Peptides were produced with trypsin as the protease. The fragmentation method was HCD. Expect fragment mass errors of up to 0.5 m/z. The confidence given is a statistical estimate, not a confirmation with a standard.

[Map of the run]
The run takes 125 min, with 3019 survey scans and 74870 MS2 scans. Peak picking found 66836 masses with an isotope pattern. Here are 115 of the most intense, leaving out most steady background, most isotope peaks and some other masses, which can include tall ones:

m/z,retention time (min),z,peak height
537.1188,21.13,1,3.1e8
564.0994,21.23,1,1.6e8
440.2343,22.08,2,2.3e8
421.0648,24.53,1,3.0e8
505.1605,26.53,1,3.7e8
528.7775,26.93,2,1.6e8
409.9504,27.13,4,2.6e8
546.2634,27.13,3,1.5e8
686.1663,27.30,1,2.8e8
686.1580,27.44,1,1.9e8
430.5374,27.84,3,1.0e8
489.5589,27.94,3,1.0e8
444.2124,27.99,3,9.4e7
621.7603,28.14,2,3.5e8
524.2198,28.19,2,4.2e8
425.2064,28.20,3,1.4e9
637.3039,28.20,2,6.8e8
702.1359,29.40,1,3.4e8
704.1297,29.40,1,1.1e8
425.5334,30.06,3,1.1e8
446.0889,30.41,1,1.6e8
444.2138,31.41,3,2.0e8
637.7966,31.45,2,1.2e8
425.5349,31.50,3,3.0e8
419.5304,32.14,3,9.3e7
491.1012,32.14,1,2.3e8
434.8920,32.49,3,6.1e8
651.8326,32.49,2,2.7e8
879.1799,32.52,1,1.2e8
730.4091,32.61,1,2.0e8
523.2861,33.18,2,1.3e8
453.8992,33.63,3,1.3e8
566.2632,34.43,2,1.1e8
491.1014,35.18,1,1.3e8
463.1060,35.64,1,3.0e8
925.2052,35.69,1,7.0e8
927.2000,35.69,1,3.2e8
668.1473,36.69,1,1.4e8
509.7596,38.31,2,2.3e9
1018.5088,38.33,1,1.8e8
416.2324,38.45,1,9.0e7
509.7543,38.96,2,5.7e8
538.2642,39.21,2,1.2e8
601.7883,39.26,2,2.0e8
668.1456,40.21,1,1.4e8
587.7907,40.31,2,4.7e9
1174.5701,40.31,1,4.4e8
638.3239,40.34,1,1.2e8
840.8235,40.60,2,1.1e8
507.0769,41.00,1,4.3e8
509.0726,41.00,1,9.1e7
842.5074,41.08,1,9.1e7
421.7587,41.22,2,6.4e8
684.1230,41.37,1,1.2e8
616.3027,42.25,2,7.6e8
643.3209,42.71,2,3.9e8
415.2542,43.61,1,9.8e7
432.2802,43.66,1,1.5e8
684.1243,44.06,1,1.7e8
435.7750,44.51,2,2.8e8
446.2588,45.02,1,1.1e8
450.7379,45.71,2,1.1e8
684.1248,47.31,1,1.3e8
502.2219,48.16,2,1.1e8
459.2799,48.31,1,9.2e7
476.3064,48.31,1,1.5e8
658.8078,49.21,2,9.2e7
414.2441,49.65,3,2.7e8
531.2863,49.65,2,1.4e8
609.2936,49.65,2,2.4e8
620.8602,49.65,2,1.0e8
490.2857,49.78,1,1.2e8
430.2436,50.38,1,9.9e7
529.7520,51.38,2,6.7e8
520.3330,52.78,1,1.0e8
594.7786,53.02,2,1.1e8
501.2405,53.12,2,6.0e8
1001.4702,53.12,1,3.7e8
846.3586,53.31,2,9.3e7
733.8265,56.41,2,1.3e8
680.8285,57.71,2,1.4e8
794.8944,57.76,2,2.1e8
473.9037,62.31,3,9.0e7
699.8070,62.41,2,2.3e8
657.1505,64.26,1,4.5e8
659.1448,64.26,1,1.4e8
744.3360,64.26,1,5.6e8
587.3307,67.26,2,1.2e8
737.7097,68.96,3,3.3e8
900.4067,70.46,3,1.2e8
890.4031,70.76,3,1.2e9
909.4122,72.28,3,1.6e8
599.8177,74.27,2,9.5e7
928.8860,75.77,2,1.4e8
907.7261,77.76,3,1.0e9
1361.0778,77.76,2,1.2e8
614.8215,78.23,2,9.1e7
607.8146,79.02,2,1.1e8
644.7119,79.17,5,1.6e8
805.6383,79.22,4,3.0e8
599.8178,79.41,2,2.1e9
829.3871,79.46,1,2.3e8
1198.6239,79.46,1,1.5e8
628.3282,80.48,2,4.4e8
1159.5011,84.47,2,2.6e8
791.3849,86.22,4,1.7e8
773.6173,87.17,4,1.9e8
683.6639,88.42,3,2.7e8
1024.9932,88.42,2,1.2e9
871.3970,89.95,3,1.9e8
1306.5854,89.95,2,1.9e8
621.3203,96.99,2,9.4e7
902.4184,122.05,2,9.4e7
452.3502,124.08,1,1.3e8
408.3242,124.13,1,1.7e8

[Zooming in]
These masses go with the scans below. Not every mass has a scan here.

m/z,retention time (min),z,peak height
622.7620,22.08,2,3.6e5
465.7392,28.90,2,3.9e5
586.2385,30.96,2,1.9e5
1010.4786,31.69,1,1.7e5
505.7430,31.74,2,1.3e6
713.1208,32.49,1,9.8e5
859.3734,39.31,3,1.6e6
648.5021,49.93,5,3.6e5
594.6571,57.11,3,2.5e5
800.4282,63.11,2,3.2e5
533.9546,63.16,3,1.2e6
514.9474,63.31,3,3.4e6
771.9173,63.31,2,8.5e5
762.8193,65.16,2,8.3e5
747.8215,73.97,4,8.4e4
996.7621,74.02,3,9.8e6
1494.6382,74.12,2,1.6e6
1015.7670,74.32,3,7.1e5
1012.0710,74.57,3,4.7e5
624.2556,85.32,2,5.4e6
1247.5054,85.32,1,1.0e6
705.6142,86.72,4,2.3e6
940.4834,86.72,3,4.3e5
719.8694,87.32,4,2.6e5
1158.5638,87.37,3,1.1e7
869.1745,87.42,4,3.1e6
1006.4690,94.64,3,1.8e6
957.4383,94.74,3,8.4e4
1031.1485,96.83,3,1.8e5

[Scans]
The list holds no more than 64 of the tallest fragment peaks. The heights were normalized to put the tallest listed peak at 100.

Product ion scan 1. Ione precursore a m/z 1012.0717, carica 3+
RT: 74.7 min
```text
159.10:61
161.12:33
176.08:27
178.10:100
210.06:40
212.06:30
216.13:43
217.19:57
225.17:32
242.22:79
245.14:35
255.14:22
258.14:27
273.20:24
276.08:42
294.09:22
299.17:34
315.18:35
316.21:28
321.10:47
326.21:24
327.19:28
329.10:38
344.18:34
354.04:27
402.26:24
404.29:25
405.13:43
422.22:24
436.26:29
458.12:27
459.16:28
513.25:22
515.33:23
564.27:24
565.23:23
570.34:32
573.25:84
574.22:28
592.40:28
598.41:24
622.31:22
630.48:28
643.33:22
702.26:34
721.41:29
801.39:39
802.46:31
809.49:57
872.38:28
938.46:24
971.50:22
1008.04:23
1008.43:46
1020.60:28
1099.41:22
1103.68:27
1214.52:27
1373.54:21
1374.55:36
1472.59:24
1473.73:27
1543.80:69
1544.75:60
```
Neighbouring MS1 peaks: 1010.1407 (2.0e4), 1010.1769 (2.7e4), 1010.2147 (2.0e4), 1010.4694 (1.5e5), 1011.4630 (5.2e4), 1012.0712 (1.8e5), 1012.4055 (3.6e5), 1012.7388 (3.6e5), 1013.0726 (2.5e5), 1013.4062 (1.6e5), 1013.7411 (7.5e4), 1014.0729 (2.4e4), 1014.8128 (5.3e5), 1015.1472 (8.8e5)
Match: LQSGAWGC[Carbamidomethyl]C[Carbamidomethyl]PFVQAVC[Carbamidomethyl]C[Carbamidomethyl]EDHVHC[Carbamidomethyl]C[Carbamidomethyl]P (90%)
Ions assigned:
Imm-W	159.10
b2	242.22
y2-18	258.14
y2	276.08
b3	329.10
y6(2+)	405.13
y3	436.26
y12(3+)	515.33
y4	573.25
y4 isotope	574.22
b6	643.33
y6	809.49
y16(2+)	1008.04
b9	1020.60
b10-18	1099.41
y10	1373.54
y11	1472.59
b13-18	1473.73
y12	1543.80
y12 isotope	1544.75

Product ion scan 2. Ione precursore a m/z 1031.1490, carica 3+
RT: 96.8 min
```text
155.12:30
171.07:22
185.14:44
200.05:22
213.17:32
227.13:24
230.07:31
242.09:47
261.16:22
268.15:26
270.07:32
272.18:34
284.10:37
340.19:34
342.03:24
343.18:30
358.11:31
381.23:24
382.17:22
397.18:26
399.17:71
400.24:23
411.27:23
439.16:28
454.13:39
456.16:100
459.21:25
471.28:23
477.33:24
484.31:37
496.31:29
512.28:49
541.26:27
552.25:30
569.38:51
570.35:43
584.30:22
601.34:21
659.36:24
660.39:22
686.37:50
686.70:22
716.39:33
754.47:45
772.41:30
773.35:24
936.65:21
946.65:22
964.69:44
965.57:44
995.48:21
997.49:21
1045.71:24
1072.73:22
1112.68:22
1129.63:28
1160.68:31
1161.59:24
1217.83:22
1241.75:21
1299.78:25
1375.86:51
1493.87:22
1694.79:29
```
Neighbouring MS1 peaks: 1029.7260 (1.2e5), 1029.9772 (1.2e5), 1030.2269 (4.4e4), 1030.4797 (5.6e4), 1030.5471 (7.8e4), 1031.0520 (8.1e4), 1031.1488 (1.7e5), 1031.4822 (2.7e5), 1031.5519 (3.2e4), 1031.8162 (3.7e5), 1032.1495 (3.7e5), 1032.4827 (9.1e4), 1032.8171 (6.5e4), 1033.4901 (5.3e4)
Match: DPEGLFLQDNIVAEFSVDENGH[Carbamidomethyl]MSATAK (10%); DPEGLFLQDNIVAEFSVDENGHM[Carbamidomethyl]SATAK (10%); [Carbamidomethyl]-DPEGLFLQDNIVAEFSVDENGHMSATAK (5%); something unlisted (75%)
Ions assigned for the first candidate:
a2	185.14
y2-18 or b4(2+)	200.05
b2	213.17
b3	342.03
b4-18	381.23
b4	399.17
b4 isotope	400.24
y5-18	459.21
y5	477.33
b5	512.28
y16(3+)	584.30
b6	659.36
b7-18	754.47
b7	772.41
b18(2+)	995.48
b9-18	997.49
b10	1129.63
y21(2+)	1160.68
y25(2+)	1375.86

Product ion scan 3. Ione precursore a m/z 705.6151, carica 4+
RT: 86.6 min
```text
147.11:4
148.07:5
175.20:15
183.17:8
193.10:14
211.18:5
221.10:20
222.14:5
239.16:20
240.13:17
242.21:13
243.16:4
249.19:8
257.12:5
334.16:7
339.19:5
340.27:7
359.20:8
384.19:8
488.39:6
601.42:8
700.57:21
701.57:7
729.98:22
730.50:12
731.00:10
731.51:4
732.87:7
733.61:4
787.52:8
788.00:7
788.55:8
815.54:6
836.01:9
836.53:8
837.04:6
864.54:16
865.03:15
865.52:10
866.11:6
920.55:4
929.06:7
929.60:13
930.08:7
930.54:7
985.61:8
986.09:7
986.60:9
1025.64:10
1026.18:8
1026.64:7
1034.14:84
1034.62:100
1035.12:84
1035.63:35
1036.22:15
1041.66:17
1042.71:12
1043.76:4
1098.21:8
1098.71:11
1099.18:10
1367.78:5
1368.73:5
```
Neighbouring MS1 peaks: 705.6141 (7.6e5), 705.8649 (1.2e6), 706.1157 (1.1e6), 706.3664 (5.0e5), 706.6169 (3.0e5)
Match: YGYLQKPLEGPDNFRPEDVIEALR (99%)
Ions assigned:
y1	175.20
a2	193.10
b2	221.10
y3	359.20
b3	384.19
y4	488.39
y5	601.42
y6	700.57
y6 isotope	701.57
y13(2+)	787.52
y7	815.54
y14(2+)	836.01
y15(2+)	864.54
y16(2+)	929.06
y17(2+)	985.61
y18(2+)	1034.14
y9	1041.66
y9 isotope	1042.71
y19(2+)	1098.21

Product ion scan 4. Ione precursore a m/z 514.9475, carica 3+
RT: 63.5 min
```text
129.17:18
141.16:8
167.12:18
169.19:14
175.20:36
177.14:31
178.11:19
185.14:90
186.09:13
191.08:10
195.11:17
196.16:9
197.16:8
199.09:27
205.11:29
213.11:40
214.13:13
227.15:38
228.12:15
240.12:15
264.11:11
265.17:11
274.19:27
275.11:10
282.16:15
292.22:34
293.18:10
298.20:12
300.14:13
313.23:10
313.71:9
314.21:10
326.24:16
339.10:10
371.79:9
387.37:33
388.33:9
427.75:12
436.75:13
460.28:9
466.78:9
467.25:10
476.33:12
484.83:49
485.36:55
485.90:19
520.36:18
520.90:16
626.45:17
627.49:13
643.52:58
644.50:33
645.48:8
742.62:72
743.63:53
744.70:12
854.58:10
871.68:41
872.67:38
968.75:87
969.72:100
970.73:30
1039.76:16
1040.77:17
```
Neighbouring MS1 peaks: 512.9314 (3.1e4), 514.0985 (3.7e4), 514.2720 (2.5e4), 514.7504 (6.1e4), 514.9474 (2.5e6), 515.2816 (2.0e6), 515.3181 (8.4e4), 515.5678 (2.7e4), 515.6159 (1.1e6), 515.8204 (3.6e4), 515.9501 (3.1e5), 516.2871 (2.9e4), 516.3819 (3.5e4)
Match: DPSGFAPEVQKIVR (99%)
Ions assigned:
y1	175.20
a2	185.14
b2-18	195.11
b2	213.11
y2	274.19
b3-18	282.16
b3	300.14
y6(2+)	371.79
y3	387.37
y3 isotope	388.33
y8(2+)	484.83
y9(2+)	520.36
y5-17 or b12-18(2+)	626.45
y5	643.52
y6	742.62
y7-17	854.58
y7	871.68
y8	968.75
y9	1039.76

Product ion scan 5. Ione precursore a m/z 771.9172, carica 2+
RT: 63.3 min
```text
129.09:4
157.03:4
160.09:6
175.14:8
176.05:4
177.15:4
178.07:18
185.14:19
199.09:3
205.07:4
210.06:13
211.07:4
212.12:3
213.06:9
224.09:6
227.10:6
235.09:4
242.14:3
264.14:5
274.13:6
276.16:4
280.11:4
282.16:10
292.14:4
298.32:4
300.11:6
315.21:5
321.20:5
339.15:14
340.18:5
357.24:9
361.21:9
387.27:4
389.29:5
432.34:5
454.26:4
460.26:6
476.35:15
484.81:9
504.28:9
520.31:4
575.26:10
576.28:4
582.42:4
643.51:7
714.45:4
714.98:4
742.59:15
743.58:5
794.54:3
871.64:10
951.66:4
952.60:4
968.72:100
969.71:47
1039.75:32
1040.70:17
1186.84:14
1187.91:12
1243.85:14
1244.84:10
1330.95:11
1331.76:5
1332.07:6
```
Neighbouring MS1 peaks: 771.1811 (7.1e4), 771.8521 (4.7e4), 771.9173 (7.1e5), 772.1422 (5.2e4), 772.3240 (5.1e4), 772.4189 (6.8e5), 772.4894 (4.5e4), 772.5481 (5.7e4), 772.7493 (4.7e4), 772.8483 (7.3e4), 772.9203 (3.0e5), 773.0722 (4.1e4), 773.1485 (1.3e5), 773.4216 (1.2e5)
The same neutral mass as scan 4, in a different charge state and at about the same time. Recurring here: that scan's y3, y5, y6, y7, y8, y8(2+), y9 and y9(2+).
Match: DPSGFAPEVQKIVR (99%)
Ions assigned:
y1	175.14
a2	185.14
b2	213.06
b3-18	282.16
b3	300.11
b4-18	339.15
b4	357.24
y3	387.27
a5	476.35
y8(2+)	484.81
b5	504.28
y9(2+)	520.31
b6	575.26
b6 isotope	576.28
y5	643.51
y13(2+)	714.45
y6	742.59
y6 isotope	743.58
y7	871.64
y8-17	951.66
y8	968.72
y8 isotope	969.71
y9	1039.75
y9 isotope	1040.70
y10	1186.84
y10 isotope	1187.91
y11	1243.85
y11 isotope	1244.84
y12	1330.95
y12 isotope	1331.76

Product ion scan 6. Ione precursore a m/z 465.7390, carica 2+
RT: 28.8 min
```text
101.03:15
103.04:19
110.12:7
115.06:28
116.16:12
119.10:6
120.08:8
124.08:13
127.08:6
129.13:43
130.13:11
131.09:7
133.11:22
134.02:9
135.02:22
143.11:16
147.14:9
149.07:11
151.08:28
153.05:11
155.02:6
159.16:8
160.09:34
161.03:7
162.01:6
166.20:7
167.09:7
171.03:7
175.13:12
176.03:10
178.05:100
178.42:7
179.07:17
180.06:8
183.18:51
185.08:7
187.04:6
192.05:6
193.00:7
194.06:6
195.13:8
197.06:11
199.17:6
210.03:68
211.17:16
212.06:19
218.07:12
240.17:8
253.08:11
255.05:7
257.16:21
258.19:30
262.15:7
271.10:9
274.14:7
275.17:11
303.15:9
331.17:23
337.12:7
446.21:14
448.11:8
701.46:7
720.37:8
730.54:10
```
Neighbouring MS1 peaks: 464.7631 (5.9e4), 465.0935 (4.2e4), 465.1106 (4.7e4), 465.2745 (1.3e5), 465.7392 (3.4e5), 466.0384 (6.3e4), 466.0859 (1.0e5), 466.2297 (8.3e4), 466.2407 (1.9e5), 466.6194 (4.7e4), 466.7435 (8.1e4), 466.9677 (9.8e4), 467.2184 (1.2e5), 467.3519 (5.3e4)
Match: PIC[Carbamidomethyl]GIDQK (50%); something unlisted (50%)
Ions assigned:
y1-18	129.13
y1	147.14
a2	183.18
b2-18	193.00
y2-18	257.16
y2-17	258.19
y2	275.17
y6	720.37

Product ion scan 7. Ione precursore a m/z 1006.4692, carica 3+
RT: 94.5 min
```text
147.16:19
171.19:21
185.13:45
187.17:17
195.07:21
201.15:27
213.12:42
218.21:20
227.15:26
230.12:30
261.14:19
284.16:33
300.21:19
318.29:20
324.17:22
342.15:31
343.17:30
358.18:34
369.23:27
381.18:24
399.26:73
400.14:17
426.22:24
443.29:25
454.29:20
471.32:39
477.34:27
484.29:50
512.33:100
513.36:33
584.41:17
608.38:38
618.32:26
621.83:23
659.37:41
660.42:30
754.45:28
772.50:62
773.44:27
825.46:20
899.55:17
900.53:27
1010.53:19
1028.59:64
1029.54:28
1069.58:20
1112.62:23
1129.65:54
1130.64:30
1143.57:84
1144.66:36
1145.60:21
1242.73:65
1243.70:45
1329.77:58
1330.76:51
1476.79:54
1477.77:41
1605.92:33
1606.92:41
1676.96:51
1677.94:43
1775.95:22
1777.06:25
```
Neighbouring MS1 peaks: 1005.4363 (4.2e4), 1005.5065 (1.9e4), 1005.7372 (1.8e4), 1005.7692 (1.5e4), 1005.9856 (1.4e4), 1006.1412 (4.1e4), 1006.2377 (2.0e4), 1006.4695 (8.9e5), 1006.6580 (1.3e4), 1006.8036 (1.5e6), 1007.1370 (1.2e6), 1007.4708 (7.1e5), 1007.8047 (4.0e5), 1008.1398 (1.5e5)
Match: DPEGLFLQDNIVAEFSVDEN[Ammonia-loss]GHMSATAK (70%); something unlisted (30%)
Ions assigned:
y1	147.16
a2	185.13
y2-17	201.15
b2	213.12
y2	218.21
b3-18	324.17
b3	342.15
b4-18	381.18
b4	399.26
b4 isotope	400.14
y5	477.34
b5	512.33
b5 isotope	513.36
y6	608.38
y12(2+) or b11(2+)	621.83
b6	659.37
b7-18	754.45
b7	772.50
b7 isotope	773.44
y9	899.55
b8	900.53
y10-18	1010.53
y10	1028.59
y10 isotope	1029.54
b10-17	1112.62
b10	1129.65
b10 isotope	1130.64
y11	1143.57
y11 isotope	1144.66
b11 or y12	1242.73
y13	1329.77
y13 isotope	1330.76
y14	1476.79
y14 isotope	1477.77
y15	1605.92
y15 isotope	1606.92
y16	1676.96
y16 isotope	1677.94
y17 or b16	1775.95

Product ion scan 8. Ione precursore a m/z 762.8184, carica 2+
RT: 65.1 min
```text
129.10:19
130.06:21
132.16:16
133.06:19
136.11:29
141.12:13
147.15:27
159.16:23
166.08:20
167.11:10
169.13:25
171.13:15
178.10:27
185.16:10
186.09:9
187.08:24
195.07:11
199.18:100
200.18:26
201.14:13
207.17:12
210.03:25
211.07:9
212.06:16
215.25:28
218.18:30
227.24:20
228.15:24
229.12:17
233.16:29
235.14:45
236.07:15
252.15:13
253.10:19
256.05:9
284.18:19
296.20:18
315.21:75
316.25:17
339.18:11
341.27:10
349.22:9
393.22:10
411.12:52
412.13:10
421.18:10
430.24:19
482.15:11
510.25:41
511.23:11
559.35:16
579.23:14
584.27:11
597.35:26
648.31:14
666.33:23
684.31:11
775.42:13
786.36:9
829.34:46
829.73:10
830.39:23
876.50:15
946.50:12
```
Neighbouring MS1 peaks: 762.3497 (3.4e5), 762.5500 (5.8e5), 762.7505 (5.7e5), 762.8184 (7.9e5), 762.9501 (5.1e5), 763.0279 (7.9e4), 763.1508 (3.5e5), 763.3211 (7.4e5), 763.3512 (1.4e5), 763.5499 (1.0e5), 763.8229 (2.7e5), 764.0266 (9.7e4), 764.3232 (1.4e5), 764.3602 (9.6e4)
Match: [Carbamyl]-DHDVSSYVEGC[Carbamidomethyl]TL (85%); something unlisted (15%)
Ions assigned:
y1	132.16
Imm-Y	136.11
b1	159.16
y2	233.16
b2	296.20
y3	393.22
b3	411.12
b3 isotope	412.13
a4	482.15
b4	510.25
b4 isotope	511.23
b5-18 or y5	579.23
b5	597.35
b6-18	666.33
b6	684.31
b7-18	829.34
b8	946.50

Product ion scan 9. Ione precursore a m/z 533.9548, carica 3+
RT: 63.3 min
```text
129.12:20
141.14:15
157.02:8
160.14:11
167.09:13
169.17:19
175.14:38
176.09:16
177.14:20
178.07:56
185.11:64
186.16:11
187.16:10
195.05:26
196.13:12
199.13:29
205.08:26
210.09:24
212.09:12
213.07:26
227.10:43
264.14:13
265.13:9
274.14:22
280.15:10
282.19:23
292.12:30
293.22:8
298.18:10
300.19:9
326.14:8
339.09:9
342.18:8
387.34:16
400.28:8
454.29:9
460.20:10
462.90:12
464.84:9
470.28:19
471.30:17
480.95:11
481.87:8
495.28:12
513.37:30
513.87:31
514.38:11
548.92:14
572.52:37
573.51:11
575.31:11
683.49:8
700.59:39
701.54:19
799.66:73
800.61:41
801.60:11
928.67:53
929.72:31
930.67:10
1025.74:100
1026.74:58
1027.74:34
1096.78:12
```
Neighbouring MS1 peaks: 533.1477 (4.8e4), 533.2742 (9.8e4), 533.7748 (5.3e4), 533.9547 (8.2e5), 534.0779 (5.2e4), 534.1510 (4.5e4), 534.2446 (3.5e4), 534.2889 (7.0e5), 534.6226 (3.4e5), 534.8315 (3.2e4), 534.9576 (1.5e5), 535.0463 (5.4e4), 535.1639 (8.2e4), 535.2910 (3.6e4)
Relative to scan 4, the neutral mass is about 57.02 Da heavier. Recurring here: scan 4's b2, b3, y1 and y3. Shifted by that mass, divided by the ion's charge: scan 4's y5 to 700.59, y6 to 799.66, y7 to 928.67, y8 to 1025.74, y8(2+) to 513.37.
Match: DPSGFAPEVQK[Carbamidomethyl]IVR (90%)
Ions assigned:
y1	175.14
a2	185.11
b2	213.07
b3-18	282.19
b3	300.19
y3	387.34
y7(2+)	464.84
y8(2+)	513.37
y9(2+)	548.92
y4	572.52
y4 isotope	573.51
b6	575.31
y5-17	683.49
y5	700.59
y5 isotope	701.54
y6	799.66
y6 isotope	800.61
y7	928.67
y7 isotope	929.72
y8	1025.74
y8 isotope	1026.74
y9	1096.78

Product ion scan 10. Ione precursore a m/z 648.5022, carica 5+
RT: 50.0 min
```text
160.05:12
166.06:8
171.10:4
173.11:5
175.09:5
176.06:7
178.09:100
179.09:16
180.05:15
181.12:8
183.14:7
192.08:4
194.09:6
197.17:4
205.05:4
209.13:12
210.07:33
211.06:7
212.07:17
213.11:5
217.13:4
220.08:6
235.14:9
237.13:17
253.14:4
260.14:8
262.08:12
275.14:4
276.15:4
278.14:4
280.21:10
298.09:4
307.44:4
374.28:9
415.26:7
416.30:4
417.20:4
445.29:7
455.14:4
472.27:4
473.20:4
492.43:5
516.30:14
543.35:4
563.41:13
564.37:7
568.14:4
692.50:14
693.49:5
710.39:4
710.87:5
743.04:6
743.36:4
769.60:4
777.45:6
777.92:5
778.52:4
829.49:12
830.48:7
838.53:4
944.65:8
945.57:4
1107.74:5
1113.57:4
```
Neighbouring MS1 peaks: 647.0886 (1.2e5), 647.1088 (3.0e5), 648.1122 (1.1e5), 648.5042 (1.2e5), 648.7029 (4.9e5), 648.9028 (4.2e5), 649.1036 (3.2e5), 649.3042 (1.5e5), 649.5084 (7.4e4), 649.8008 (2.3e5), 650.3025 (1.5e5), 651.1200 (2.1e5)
Match: VHHAAPLSEAPHDDAHGNFQYDHEAFLGR (99%)
Ions assigned:
y1	175.09
a2	209.13
b2	237.13
b3	374.28
y7(2+)	415.26
b4	445.29
y4	492.43
b5	516.30
y5	563.41
y6	692.50
y6 isotope	693.49
y13(2+)	777.45
y7	829.49
y7 isotope	830.48
y8	944.65
y8 isotope	945.57
y19(2+)	1113.57

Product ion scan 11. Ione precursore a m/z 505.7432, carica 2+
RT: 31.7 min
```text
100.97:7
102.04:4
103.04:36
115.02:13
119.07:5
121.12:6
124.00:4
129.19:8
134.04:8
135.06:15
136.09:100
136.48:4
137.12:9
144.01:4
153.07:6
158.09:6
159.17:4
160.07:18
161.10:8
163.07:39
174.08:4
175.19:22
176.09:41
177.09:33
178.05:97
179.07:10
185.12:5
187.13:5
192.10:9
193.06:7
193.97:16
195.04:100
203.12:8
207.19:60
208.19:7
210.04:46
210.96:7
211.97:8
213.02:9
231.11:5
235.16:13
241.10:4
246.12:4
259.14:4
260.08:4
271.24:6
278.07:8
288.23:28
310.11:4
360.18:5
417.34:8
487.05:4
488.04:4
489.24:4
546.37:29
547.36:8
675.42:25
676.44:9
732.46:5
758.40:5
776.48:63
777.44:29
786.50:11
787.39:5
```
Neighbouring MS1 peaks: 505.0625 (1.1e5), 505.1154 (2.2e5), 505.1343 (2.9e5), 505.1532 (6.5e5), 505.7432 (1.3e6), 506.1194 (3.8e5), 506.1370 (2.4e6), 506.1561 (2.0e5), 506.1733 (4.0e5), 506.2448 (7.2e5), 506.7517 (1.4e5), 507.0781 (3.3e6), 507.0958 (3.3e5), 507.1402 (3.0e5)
Match: AYTEEELR (99%)
Ions assigned:
Imm-Y	136.09
y1-17	158.09
y1	175.19
a2	207.19
b2	235.16
y2-17	271.24
y2	288.23
y3	417.34
y4	546.37
y4 isotope	547.36
y5	675.42
y5 isotope	676.44
y6-18	758.40
y6	776.48
y6 isotope	777.44

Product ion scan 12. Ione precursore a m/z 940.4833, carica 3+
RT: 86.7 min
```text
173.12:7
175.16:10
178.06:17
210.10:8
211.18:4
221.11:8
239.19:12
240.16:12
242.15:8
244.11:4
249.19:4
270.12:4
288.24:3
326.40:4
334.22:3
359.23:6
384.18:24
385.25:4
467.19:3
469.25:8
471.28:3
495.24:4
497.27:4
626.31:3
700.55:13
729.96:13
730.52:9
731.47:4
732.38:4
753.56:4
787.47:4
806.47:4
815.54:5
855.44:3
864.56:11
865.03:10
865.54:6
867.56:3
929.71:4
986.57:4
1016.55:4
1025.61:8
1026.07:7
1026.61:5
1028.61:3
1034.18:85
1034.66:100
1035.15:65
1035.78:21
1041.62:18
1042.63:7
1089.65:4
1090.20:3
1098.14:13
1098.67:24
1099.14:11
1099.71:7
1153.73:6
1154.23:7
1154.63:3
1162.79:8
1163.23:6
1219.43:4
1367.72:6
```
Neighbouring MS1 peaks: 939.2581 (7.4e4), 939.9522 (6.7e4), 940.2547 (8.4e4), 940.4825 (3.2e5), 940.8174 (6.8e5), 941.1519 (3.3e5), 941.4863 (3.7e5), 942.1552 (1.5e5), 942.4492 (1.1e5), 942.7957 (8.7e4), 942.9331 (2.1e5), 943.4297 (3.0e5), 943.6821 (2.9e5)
Same neutral mass as scan 3, in a different charge state and at about the same time. The peaks in common include scan 3's y3, y6, y7, y9, y13(2+), y15(2+), y18(2+) and y19(2+).
Match: YGYLQKPLEGPDNFRPEDVIEALR (99%)
Ions assigned:
y1	175.16
b2	221.11
y2	288.24
y3	359.23
b3	384.18
b3 isotope	385.25
a4	469.25
y4-17	471.28
b4	497.27
y6	700.55
y12(2+)	729.96
b6	753.56
y13(2+)	787.47
y7	815.54
y15(2+)	864.56
y18(2+)	1034.18
y9	1041.62
y9 isotope	1042.63
y19(2+)	1098.14

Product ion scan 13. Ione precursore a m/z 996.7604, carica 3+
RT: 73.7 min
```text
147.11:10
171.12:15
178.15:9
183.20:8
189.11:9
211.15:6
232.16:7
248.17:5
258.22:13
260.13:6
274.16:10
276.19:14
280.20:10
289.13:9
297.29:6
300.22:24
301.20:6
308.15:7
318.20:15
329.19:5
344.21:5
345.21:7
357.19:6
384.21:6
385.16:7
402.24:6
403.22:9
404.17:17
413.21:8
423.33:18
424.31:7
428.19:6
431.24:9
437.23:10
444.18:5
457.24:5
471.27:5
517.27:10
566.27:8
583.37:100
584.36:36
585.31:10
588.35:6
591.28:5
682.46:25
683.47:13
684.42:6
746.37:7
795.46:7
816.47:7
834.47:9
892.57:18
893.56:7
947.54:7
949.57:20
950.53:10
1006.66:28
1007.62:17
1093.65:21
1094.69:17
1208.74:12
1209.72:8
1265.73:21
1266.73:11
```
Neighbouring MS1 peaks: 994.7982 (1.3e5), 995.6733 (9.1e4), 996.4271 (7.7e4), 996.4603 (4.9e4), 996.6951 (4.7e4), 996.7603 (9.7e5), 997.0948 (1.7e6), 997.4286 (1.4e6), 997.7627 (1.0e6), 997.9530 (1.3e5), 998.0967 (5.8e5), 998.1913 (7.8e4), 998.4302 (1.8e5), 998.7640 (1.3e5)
Match: STELC[Carbamidomethyl]AGDLAGGTDSC[Carbamidomethyl]QGDSGGPLVC[Carbamidomethyl]FEK (99%)
Ions assigned:
y1	147.11
b2-18	171.12
b2	189.11
y2-18	258.22
y2	276.19
b3-18	300.22
b3	318.20
b4-18	413.21
y3	423.33
y3 isotope	424.31
b4	431.24
y4-17	566.27
y4	583.37
y4 isotope	584.36
b5	591.28
y5	682.46
y5 isotope	683.47
y6	795.46
b8-18	816.47
b8	834.47
y7	892.57
y7 isotope	893.56
b9	947.54
y8	949.57
y8 isotope	950.53
y9	1006.66
y9 isotope	1007.62
y10	1093.65
y10 isotope	1094.69
y11	1208.74
y11 isotope	1209.72
y12	1265.73
y12 isotope	1266.73

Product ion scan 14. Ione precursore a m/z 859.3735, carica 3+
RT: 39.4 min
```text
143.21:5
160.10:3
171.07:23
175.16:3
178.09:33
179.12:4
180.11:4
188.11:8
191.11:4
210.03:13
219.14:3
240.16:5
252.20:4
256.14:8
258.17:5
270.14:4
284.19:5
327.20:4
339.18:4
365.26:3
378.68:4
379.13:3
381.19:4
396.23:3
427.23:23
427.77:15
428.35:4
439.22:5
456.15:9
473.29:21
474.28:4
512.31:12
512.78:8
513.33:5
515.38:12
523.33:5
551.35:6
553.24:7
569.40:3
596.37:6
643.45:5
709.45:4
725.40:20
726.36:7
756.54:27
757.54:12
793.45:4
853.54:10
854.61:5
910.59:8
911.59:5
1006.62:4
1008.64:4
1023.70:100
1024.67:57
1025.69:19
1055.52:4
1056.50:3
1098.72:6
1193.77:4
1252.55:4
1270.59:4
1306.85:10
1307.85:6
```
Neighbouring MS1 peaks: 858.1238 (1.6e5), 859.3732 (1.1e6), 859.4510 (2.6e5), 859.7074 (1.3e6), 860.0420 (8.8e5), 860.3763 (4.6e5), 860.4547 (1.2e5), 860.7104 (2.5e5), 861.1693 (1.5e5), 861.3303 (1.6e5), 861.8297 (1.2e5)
Match: no reliable match

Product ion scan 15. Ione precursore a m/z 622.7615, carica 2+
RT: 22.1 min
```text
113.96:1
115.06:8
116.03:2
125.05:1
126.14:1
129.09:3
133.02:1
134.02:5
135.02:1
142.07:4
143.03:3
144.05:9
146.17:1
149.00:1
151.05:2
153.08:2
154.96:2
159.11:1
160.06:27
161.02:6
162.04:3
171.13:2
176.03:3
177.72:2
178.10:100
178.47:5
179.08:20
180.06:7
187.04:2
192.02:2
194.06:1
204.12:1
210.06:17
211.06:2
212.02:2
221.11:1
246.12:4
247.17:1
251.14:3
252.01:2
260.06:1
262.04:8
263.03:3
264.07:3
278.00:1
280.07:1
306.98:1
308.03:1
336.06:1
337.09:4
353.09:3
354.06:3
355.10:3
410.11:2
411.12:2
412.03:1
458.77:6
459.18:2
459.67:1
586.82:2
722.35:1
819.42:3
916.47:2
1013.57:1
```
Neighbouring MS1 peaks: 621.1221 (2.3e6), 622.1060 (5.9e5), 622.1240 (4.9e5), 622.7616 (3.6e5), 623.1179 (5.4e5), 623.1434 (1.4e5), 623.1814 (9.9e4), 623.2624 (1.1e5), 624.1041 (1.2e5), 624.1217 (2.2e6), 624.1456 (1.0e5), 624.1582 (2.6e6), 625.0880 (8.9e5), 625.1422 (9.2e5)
Match: C[Carbamidomethyl]APPPGSC[Carbamidomethyl]EGGR (65%); something unlisted (35%)
Ions assigned:
y8(2+)	410.11
y9(2+)	458.77
y8	819.42
y9	916.47

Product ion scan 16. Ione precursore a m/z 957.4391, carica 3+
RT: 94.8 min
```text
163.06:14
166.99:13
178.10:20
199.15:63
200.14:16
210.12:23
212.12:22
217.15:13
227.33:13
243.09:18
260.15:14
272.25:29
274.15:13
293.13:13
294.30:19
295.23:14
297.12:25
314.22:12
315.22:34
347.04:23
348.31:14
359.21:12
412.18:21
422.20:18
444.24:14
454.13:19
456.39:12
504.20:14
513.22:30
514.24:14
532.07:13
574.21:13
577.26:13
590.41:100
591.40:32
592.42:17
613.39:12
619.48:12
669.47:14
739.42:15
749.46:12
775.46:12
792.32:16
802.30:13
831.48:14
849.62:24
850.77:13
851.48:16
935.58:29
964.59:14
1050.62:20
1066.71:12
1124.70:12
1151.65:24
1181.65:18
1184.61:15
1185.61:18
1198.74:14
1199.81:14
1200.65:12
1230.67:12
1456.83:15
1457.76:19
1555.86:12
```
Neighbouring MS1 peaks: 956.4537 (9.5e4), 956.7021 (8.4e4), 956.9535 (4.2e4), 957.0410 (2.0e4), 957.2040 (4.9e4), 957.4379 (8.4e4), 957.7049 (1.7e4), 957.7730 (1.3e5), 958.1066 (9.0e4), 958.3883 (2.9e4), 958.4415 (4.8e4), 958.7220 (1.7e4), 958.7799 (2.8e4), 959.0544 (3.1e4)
Match: LLN[Ammonia-loss]NWDVC[Carbamidomethyl]ADMVGTFTDTEDPAKFK (20%); LLNN[Ammonia-loss]WDVC[Carbamidomethyl]ADMVGTFTDTEDPAKFK (20%); something unlisted (60%)
Ions assigned for the first candidate:
a2	199.15
b2	227.33
y2	294.30
y5	590.41
y5 isotope	591.40
b6	739.42
b15-18(2+)	851.48
y8	935.58
y9	1050.62
y19(2+)	1066.71
y10	1151.65
b10	1184.61
y13	1456.83
y14	1555.86

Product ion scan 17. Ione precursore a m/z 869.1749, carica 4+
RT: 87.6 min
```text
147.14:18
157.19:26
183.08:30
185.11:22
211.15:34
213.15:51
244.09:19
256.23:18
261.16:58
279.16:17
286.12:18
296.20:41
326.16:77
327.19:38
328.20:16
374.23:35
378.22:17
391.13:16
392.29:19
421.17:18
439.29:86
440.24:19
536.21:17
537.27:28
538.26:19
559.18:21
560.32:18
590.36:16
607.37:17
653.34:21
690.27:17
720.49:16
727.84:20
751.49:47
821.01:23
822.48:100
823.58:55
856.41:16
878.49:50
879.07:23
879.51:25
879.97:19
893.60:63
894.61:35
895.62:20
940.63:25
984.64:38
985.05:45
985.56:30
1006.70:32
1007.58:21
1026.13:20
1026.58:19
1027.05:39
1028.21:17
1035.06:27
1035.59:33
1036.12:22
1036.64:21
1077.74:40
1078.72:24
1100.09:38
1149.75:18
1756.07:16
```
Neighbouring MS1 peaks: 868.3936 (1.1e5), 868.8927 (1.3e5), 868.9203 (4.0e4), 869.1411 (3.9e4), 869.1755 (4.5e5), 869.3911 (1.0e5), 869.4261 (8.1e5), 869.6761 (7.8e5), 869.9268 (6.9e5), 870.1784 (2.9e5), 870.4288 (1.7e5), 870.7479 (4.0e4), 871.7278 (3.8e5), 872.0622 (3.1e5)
Match: IPLDPIAGYKEPAC[Carbamidomethyl]DDPDTEQAALAAVDYINK (98%)
Ions assigned:
y1	147.14
a2	183.08
b2	211.15
y2-17	244.09
y2	261.16
a3	296.20
y3	374.23
b4-18	421.17
b4	439.29
b4 isotope	440.24
b5	536.21
y4	537.27
b7	720.49
y6	751.49
b15(2+)	821.01
y7	822.48
y7 isotope	823.58
b16(2+)	878.49
y8	893.60
y8 isotope	894.61
b9	940.63
b18(2+)	984.64
y9	1006.70
y9 isotope	1007.58
b19-18(2+)	1026.13
b19(2+)	1035.06
y10	1077.74
y10 isotope	1078.72
b16	1756.07

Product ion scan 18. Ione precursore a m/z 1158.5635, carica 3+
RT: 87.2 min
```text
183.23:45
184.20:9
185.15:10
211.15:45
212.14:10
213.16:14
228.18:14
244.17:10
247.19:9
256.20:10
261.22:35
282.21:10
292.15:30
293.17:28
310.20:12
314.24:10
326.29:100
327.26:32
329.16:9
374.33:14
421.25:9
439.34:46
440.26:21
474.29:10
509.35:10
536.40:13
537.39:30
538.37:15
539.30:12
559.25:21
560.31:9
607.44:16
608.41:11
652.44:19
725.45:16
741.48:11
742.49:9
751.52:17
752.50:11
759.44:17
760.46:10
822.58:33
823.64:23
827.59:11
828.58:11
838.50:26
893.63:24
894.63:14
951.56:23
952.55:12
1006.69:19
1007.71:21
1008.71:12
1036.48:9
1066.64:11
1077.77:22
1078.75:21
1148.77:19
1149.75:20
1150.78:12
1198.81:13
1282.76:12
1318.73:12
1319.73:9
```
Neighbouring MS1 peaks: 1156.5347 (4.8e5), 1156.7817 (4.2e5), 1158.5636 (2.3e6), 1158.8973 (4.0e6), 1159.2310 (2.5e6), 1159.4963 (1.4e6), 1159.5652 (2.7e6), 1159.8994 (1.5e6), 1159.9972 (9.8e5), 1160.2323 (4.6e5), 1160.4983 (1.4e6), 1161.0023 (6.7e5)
Same neutral mass as scan 17, in a different charge state and at about the same time. The peaks in common include scan 17's y2, y3, y4, y6, y7, y8, y9 and y10.
Match: IPLDPIAGYKEPAC[Carbamidomethyl]DDPDTEQAALAAVDYINK (90%)
Ions assigned:
a2	183.23
b2	211.15
y2	261.22
y3	374.33
b4	439.34
b5	536.40
y4	537.39
y5	652.44
y6	751.52
y7	822.58
y8	893.63
y8 isotope	894.63
y9	1006.69
y10	1077.77
y11	1148.77

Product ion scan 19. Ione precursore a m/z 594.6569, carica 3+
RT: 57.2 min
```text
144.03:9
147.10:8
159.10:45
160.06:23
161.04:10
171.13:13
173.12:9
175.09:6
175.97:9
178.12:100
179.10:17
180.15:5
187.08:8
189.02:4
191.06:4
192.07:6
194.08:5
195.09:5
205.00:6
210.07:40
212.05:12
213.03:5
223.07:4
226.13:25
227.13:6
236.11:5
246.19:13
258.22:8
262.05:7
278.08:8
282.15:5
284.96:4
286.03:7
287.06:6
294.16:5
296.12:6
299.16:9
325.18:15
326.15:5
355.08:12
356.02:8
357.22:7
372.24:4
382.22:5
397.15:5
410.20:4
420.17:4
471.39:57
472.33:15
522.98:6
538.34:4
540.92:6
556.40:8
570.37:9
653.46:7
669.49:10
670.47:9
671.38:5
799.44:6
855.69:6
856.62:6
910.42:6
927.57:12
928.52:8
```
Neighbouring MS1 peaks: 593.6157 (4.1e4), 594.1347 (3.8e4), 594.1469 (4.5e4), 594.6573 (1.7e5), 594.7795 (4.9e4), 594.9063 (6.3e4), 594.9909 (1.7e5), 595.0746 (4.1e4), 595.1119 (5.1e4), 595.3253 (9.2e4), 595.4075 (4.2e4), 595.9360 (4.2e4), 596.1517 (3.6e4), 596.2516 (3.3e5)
Match: KGIEQNEQWVVPQVK (99%)
Ions assigned:
y1	147.10
Imm-W	159.10
y2	246.19
b3	299.16
y4	471.39
y4 isotope	472.33
b5-18	538.34
b5	556.40
y5	570.37
y6	669.49
b7	799.44
y7	855.69
b8	927.57
b8 isotope	928.52

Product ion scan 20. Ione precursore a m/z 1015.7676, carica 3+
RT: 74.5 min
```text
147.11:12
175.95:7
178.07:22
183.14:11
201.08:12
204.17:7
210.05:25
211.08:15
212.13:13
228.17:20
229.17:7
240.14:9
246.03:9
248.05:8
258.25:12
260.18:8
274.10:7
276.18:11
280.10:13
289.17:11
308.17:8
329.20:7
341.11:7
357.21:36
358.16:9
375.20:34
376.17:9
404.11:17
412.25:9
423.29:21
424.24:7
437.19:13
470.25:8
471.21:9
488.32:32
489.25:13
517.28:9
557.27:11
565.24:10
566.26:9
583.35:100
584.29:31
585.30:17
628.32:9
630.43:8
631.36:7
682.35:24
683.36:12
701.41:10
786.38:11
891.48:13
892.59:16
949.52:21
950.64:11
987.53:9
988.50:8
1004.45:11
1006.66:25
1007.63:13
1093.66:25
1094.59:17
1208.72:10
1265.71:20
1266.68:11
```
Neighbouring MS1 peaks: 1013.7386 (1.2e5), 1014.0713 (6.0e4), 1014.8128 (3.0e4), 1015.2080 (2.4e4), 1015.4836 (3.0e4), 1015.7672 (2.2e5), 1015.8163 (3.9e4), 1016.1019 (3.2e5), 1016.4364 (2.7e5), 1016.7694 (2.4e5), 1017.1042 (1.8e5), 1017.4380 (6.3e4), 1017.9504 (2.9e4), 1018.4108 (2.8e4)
Compared with scan 13, the neutral mass is about 57.02 Da heavier. Shared peaks include scan 13's y4, y5, y7, y8, y9, y10, y11 and y12. Shifted by that mass: scan 13's b3 to 375.20, b4 to 488.32, b8 to 891.48, b9 to 1004.45.
Match: [Carbamidomethyl]-STELC[Carbamidomethyl]AGDLAGGTDSC[Carbamidomethyl]QGDSGGPLVC[Carbamidomethyl]FEK (70%); something unlisted (30%)
Ions assigned:
y1	147.11
b2-18	228.17
y2-18	258.25
y2	276.18
b3-18	357.21
b3-18 isotope	358.16
b3	375.20
b3 isotope	376.17
y3	423.29
y3 isotope	424.24
b4-18	470.25
b4	488.32
b4 isotope	489.25
y4	583.35
y4 isotope	584.29
b5-18	630.43
y5	682.35
y5 isotope	683.36
b6-18	701.41
b8	891.48
y7	892.59
y8	949.52
y8 isotope	950.64
b9	1004.45
y9	1006.66
y9 isotope	1007.63
y10	1093.66
y10 isotope	1094.59
y11	1208.72
y12	1265.71
y12 isotope	1266.68

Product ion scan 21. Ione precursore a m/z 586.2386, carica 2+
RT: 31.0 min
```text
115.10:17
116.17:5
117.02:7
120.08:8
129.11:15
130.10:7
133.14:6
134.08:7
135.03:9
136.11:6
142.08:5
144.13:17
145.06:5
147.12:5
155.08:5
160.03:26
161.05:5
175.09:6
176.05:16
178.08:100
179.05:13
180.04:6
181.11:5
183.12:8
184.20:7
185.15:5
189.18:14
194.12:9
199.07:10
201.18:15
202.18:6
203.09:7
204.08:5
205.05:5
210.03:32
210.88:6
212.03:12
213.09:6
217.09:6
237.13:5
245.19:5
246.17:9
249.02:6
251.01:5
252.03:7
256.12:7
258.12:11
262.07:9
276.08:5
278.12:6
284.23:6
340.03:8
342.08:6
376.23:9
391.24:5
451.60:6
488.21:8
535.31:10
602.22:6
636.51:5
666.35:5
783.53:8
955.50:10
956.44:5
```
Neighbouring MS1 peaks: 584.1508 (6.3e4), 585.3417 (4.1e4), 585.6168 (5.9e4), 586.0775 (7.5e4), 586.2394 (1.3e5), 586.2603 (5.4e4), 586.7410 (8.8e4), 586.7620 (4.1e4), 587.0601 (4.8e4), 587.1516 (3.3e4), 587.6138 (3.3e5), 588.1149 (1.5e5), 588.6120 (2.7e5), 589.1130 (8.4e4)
Match: DTGDFTC[Carbamidomethyl]EAR (90%)
Ions assigned:
Imm-F	120.08
y1	175.09
a2	189.18
b2-18	199.07
b2	217.09
y2 or a3	246.17
b3-18	256.12
y4	535.31
y6	783.53
y8	955.50
y8 isotope	956.44

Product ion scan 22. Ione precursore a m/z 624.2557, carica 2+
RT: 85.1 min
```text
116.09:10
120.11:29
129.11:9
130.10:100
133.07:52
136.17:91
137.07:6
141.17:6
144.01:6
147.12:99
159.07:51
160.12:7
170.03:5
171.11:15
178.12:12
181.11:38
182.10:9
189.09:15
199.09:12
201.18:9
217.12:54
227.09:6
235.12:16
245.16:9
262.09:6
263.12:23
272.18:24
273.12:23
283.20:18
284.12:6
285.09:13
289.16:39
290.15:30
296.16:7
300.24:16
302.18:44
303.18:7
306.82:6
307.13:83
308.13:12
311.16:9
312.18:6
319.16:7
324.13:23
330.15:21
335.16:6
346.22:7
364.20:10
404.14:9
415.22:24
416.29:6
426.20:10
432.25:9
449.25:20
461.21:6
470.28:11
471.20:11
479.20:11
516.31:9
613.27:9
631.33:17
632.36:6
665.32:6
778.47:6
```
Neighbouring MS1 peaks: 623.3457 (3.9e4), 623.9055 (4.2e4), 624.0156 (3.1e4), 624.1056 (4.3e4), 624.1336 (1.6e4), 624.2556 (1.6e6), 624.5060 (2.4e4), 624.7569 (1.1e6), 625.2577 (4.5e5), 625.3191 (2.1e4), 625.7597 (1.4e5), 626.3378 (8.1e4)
Match: TDIWDFYC[Carbamidomethyl]Q (99%)
Ions assigned:
Imm-F	120.11
y1-18	129.11
y1-17	130.10
Imm-Y	136.17
y1	147.12
Imm-W	159.07
a2	189.09
b2-18	199.09
b2	217.12
y2-18	289.16
a3	302.18
y2	307.13
b3	330.15
y3	470.28
b4	516.31
b5-18	613.27
b5	631.33
b5 isotope	632.36
b6	778.47

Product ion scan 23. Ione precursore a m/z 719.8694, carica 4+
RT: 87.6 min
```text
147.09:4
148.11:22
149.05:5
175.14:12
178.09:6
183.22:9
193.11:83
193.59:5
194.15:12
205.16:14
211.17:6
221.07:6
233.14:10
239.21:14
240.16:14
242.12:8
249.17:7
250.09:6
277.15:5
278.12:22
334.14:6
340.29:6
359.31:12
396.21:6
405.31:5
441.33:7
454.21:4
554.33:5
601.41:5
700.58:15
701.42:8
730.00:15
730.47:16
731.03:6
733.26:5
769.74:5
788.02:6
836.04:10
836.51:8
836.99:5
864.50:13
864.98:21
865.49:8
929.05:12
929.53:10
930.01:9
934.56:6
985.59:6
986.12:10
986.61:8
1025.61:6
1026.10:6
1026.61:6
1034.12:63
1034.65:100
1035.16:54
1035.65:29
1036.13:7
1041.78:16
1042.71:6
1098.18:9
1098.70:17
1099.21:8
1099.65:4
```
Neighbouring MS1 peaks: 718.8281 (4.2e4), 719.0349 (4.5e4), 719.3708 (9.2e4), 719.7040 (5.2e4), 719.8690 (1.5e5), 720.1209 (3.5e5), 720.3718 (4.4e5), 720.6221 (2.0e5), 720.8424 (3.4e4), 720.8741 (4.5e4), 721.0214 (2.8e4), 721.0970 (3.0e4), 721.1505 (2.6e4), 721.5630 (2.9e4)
Relative to scan 3, the neutral mass is about 57.02 Da heavier. Recurring here: that scan's y6, y9, y14(2+), y15(2+), y16(2+), y17(2+), y18(2+) and y19(2+). Moved by the same mass: that scan's b2 to 278.12, b3 to 441.33.
Match: [Carbamidomethyl]-YGYLQKPLEGPDNFRPEDVIEALR (80%); something unlisted (20%)
Ions assigned:
y1	175.14
a1	193.11
b1	221.07
b2	278.12
y3	359.31
b3	441.33
b4	554.33
y5	601.41
y6	700.58
y6 isotope	701.42
y12(2+)	730.00
y14(2+)	836.04
y15(2+)	864.50
y16(2+)	929.05
y17(2+)	985.59
y18(2+)	1034.12
y9	1041.78
y9 isotope	1042.71
y19(2+)	1098.18

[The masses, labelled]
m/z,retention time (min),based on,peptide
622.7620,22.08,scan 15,C[Carbamidomethyl]APPPGSC[Carbamidomethyl]EGGR (uncertain)
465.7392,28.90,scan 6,PIC[Carbamidomethyl]GIDQK (only a guess)
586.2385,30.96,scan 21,DTGDFTC[Carbamidomethyl]EAR
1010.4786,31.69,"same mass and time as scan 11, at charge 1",AYTEEELR
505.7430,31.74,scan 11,AYTEEELR
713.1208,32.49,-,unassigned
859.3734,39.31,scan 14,unassigned
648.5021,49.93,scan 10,VHHAAPLSEAPHDDAHGNFQYDHEAFLGR
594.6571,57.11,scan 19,KGIEQNEQWVVPQVK
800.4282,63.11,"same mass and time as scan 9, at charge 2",DPSGFAPEVQK[Carbamidomethyl]IVR
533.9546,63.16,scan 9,DPSGFAPEVQK[Carbamidomethyl]IVR
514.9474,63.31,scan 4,DPSGFAPEVQKIVR
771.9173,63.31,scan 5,DPSGFAPEVQKIVR
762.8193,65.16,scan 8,[Carbamyl]-DHDVSSYVEGC[Carbamidomethyl]TL
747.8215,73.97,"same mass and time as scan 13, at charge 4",STELC[Carbamidomethyl]AGDLAGGTDSC[Carbamidomethyl]QGDSGGPLVC[Carbamidomethyl]FEK
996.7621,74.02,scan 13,STELC[Carbamidomethyl]AGDLAGGTDSC[Carbamidomethyl]QGDSGGPLVC[Carbamidomethyl]FEK
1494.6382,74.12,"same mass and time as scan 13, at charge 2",STELC[Carbamidomethyl]AGDLAGGTDSC[Carbamidomethyl]QGDSGGPLVC[Carbamidomethyl]FEK
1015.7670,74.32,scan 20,[Carbamidomethyl]-STELC[Carbamidomethyl]AGDLAGGTDSC[Carbamidomethyl]QGDSGGPLVC[Carbamidomethyl]FEK (uncertain)
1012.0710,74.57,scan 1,LQSGAWGC[Carbamidomethyl]C[Carbamidomethyl]PFVQAVC[Carbamidomethyl]C[Carbamidomethyl]EDHVHC[Carbamidomethyl]C[Carbamidomethyl]P
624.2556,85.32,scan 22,TDIWDFYC[Carbamidomethyl]Q
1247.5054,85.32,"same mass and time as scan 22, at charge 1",TDIWDFYC[Carbamidomethyl]Q
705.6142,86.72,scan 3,YGYLQKPLEGPDNFRPEDVIEALR
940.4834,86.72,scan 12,YGYLQKPLEGPDNFRPEDVIEALR
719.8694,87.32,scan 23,[Carbamidomethyl]-YGYLQKPLEGPDNFRPEDVIEALR (uncertain)
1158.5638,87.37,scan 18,IPLDPIAGYKEPAC[Carbamidomethyl]DDPDTEQAALAAVDYINK
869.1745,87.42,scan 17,IPLDPIAGYKEPAC[Carbamidomethyl]DDPDTEQAALAAVDYINK
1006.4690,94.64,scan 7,DPEGLFLQDNIVAEFSVDEN[Ammonia-loss]GHMSATAK (uncertain)
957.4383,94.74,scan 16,LLN[Ammonia-loss]NWDVC[Carbamidomethyl]ADMVGTFTDTEDPAKFK (only a guess)
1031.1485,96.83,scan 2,DPEGLFLQDNIVAEFSVDENGH[Carbamidomethyl]MSATAK (only a guess)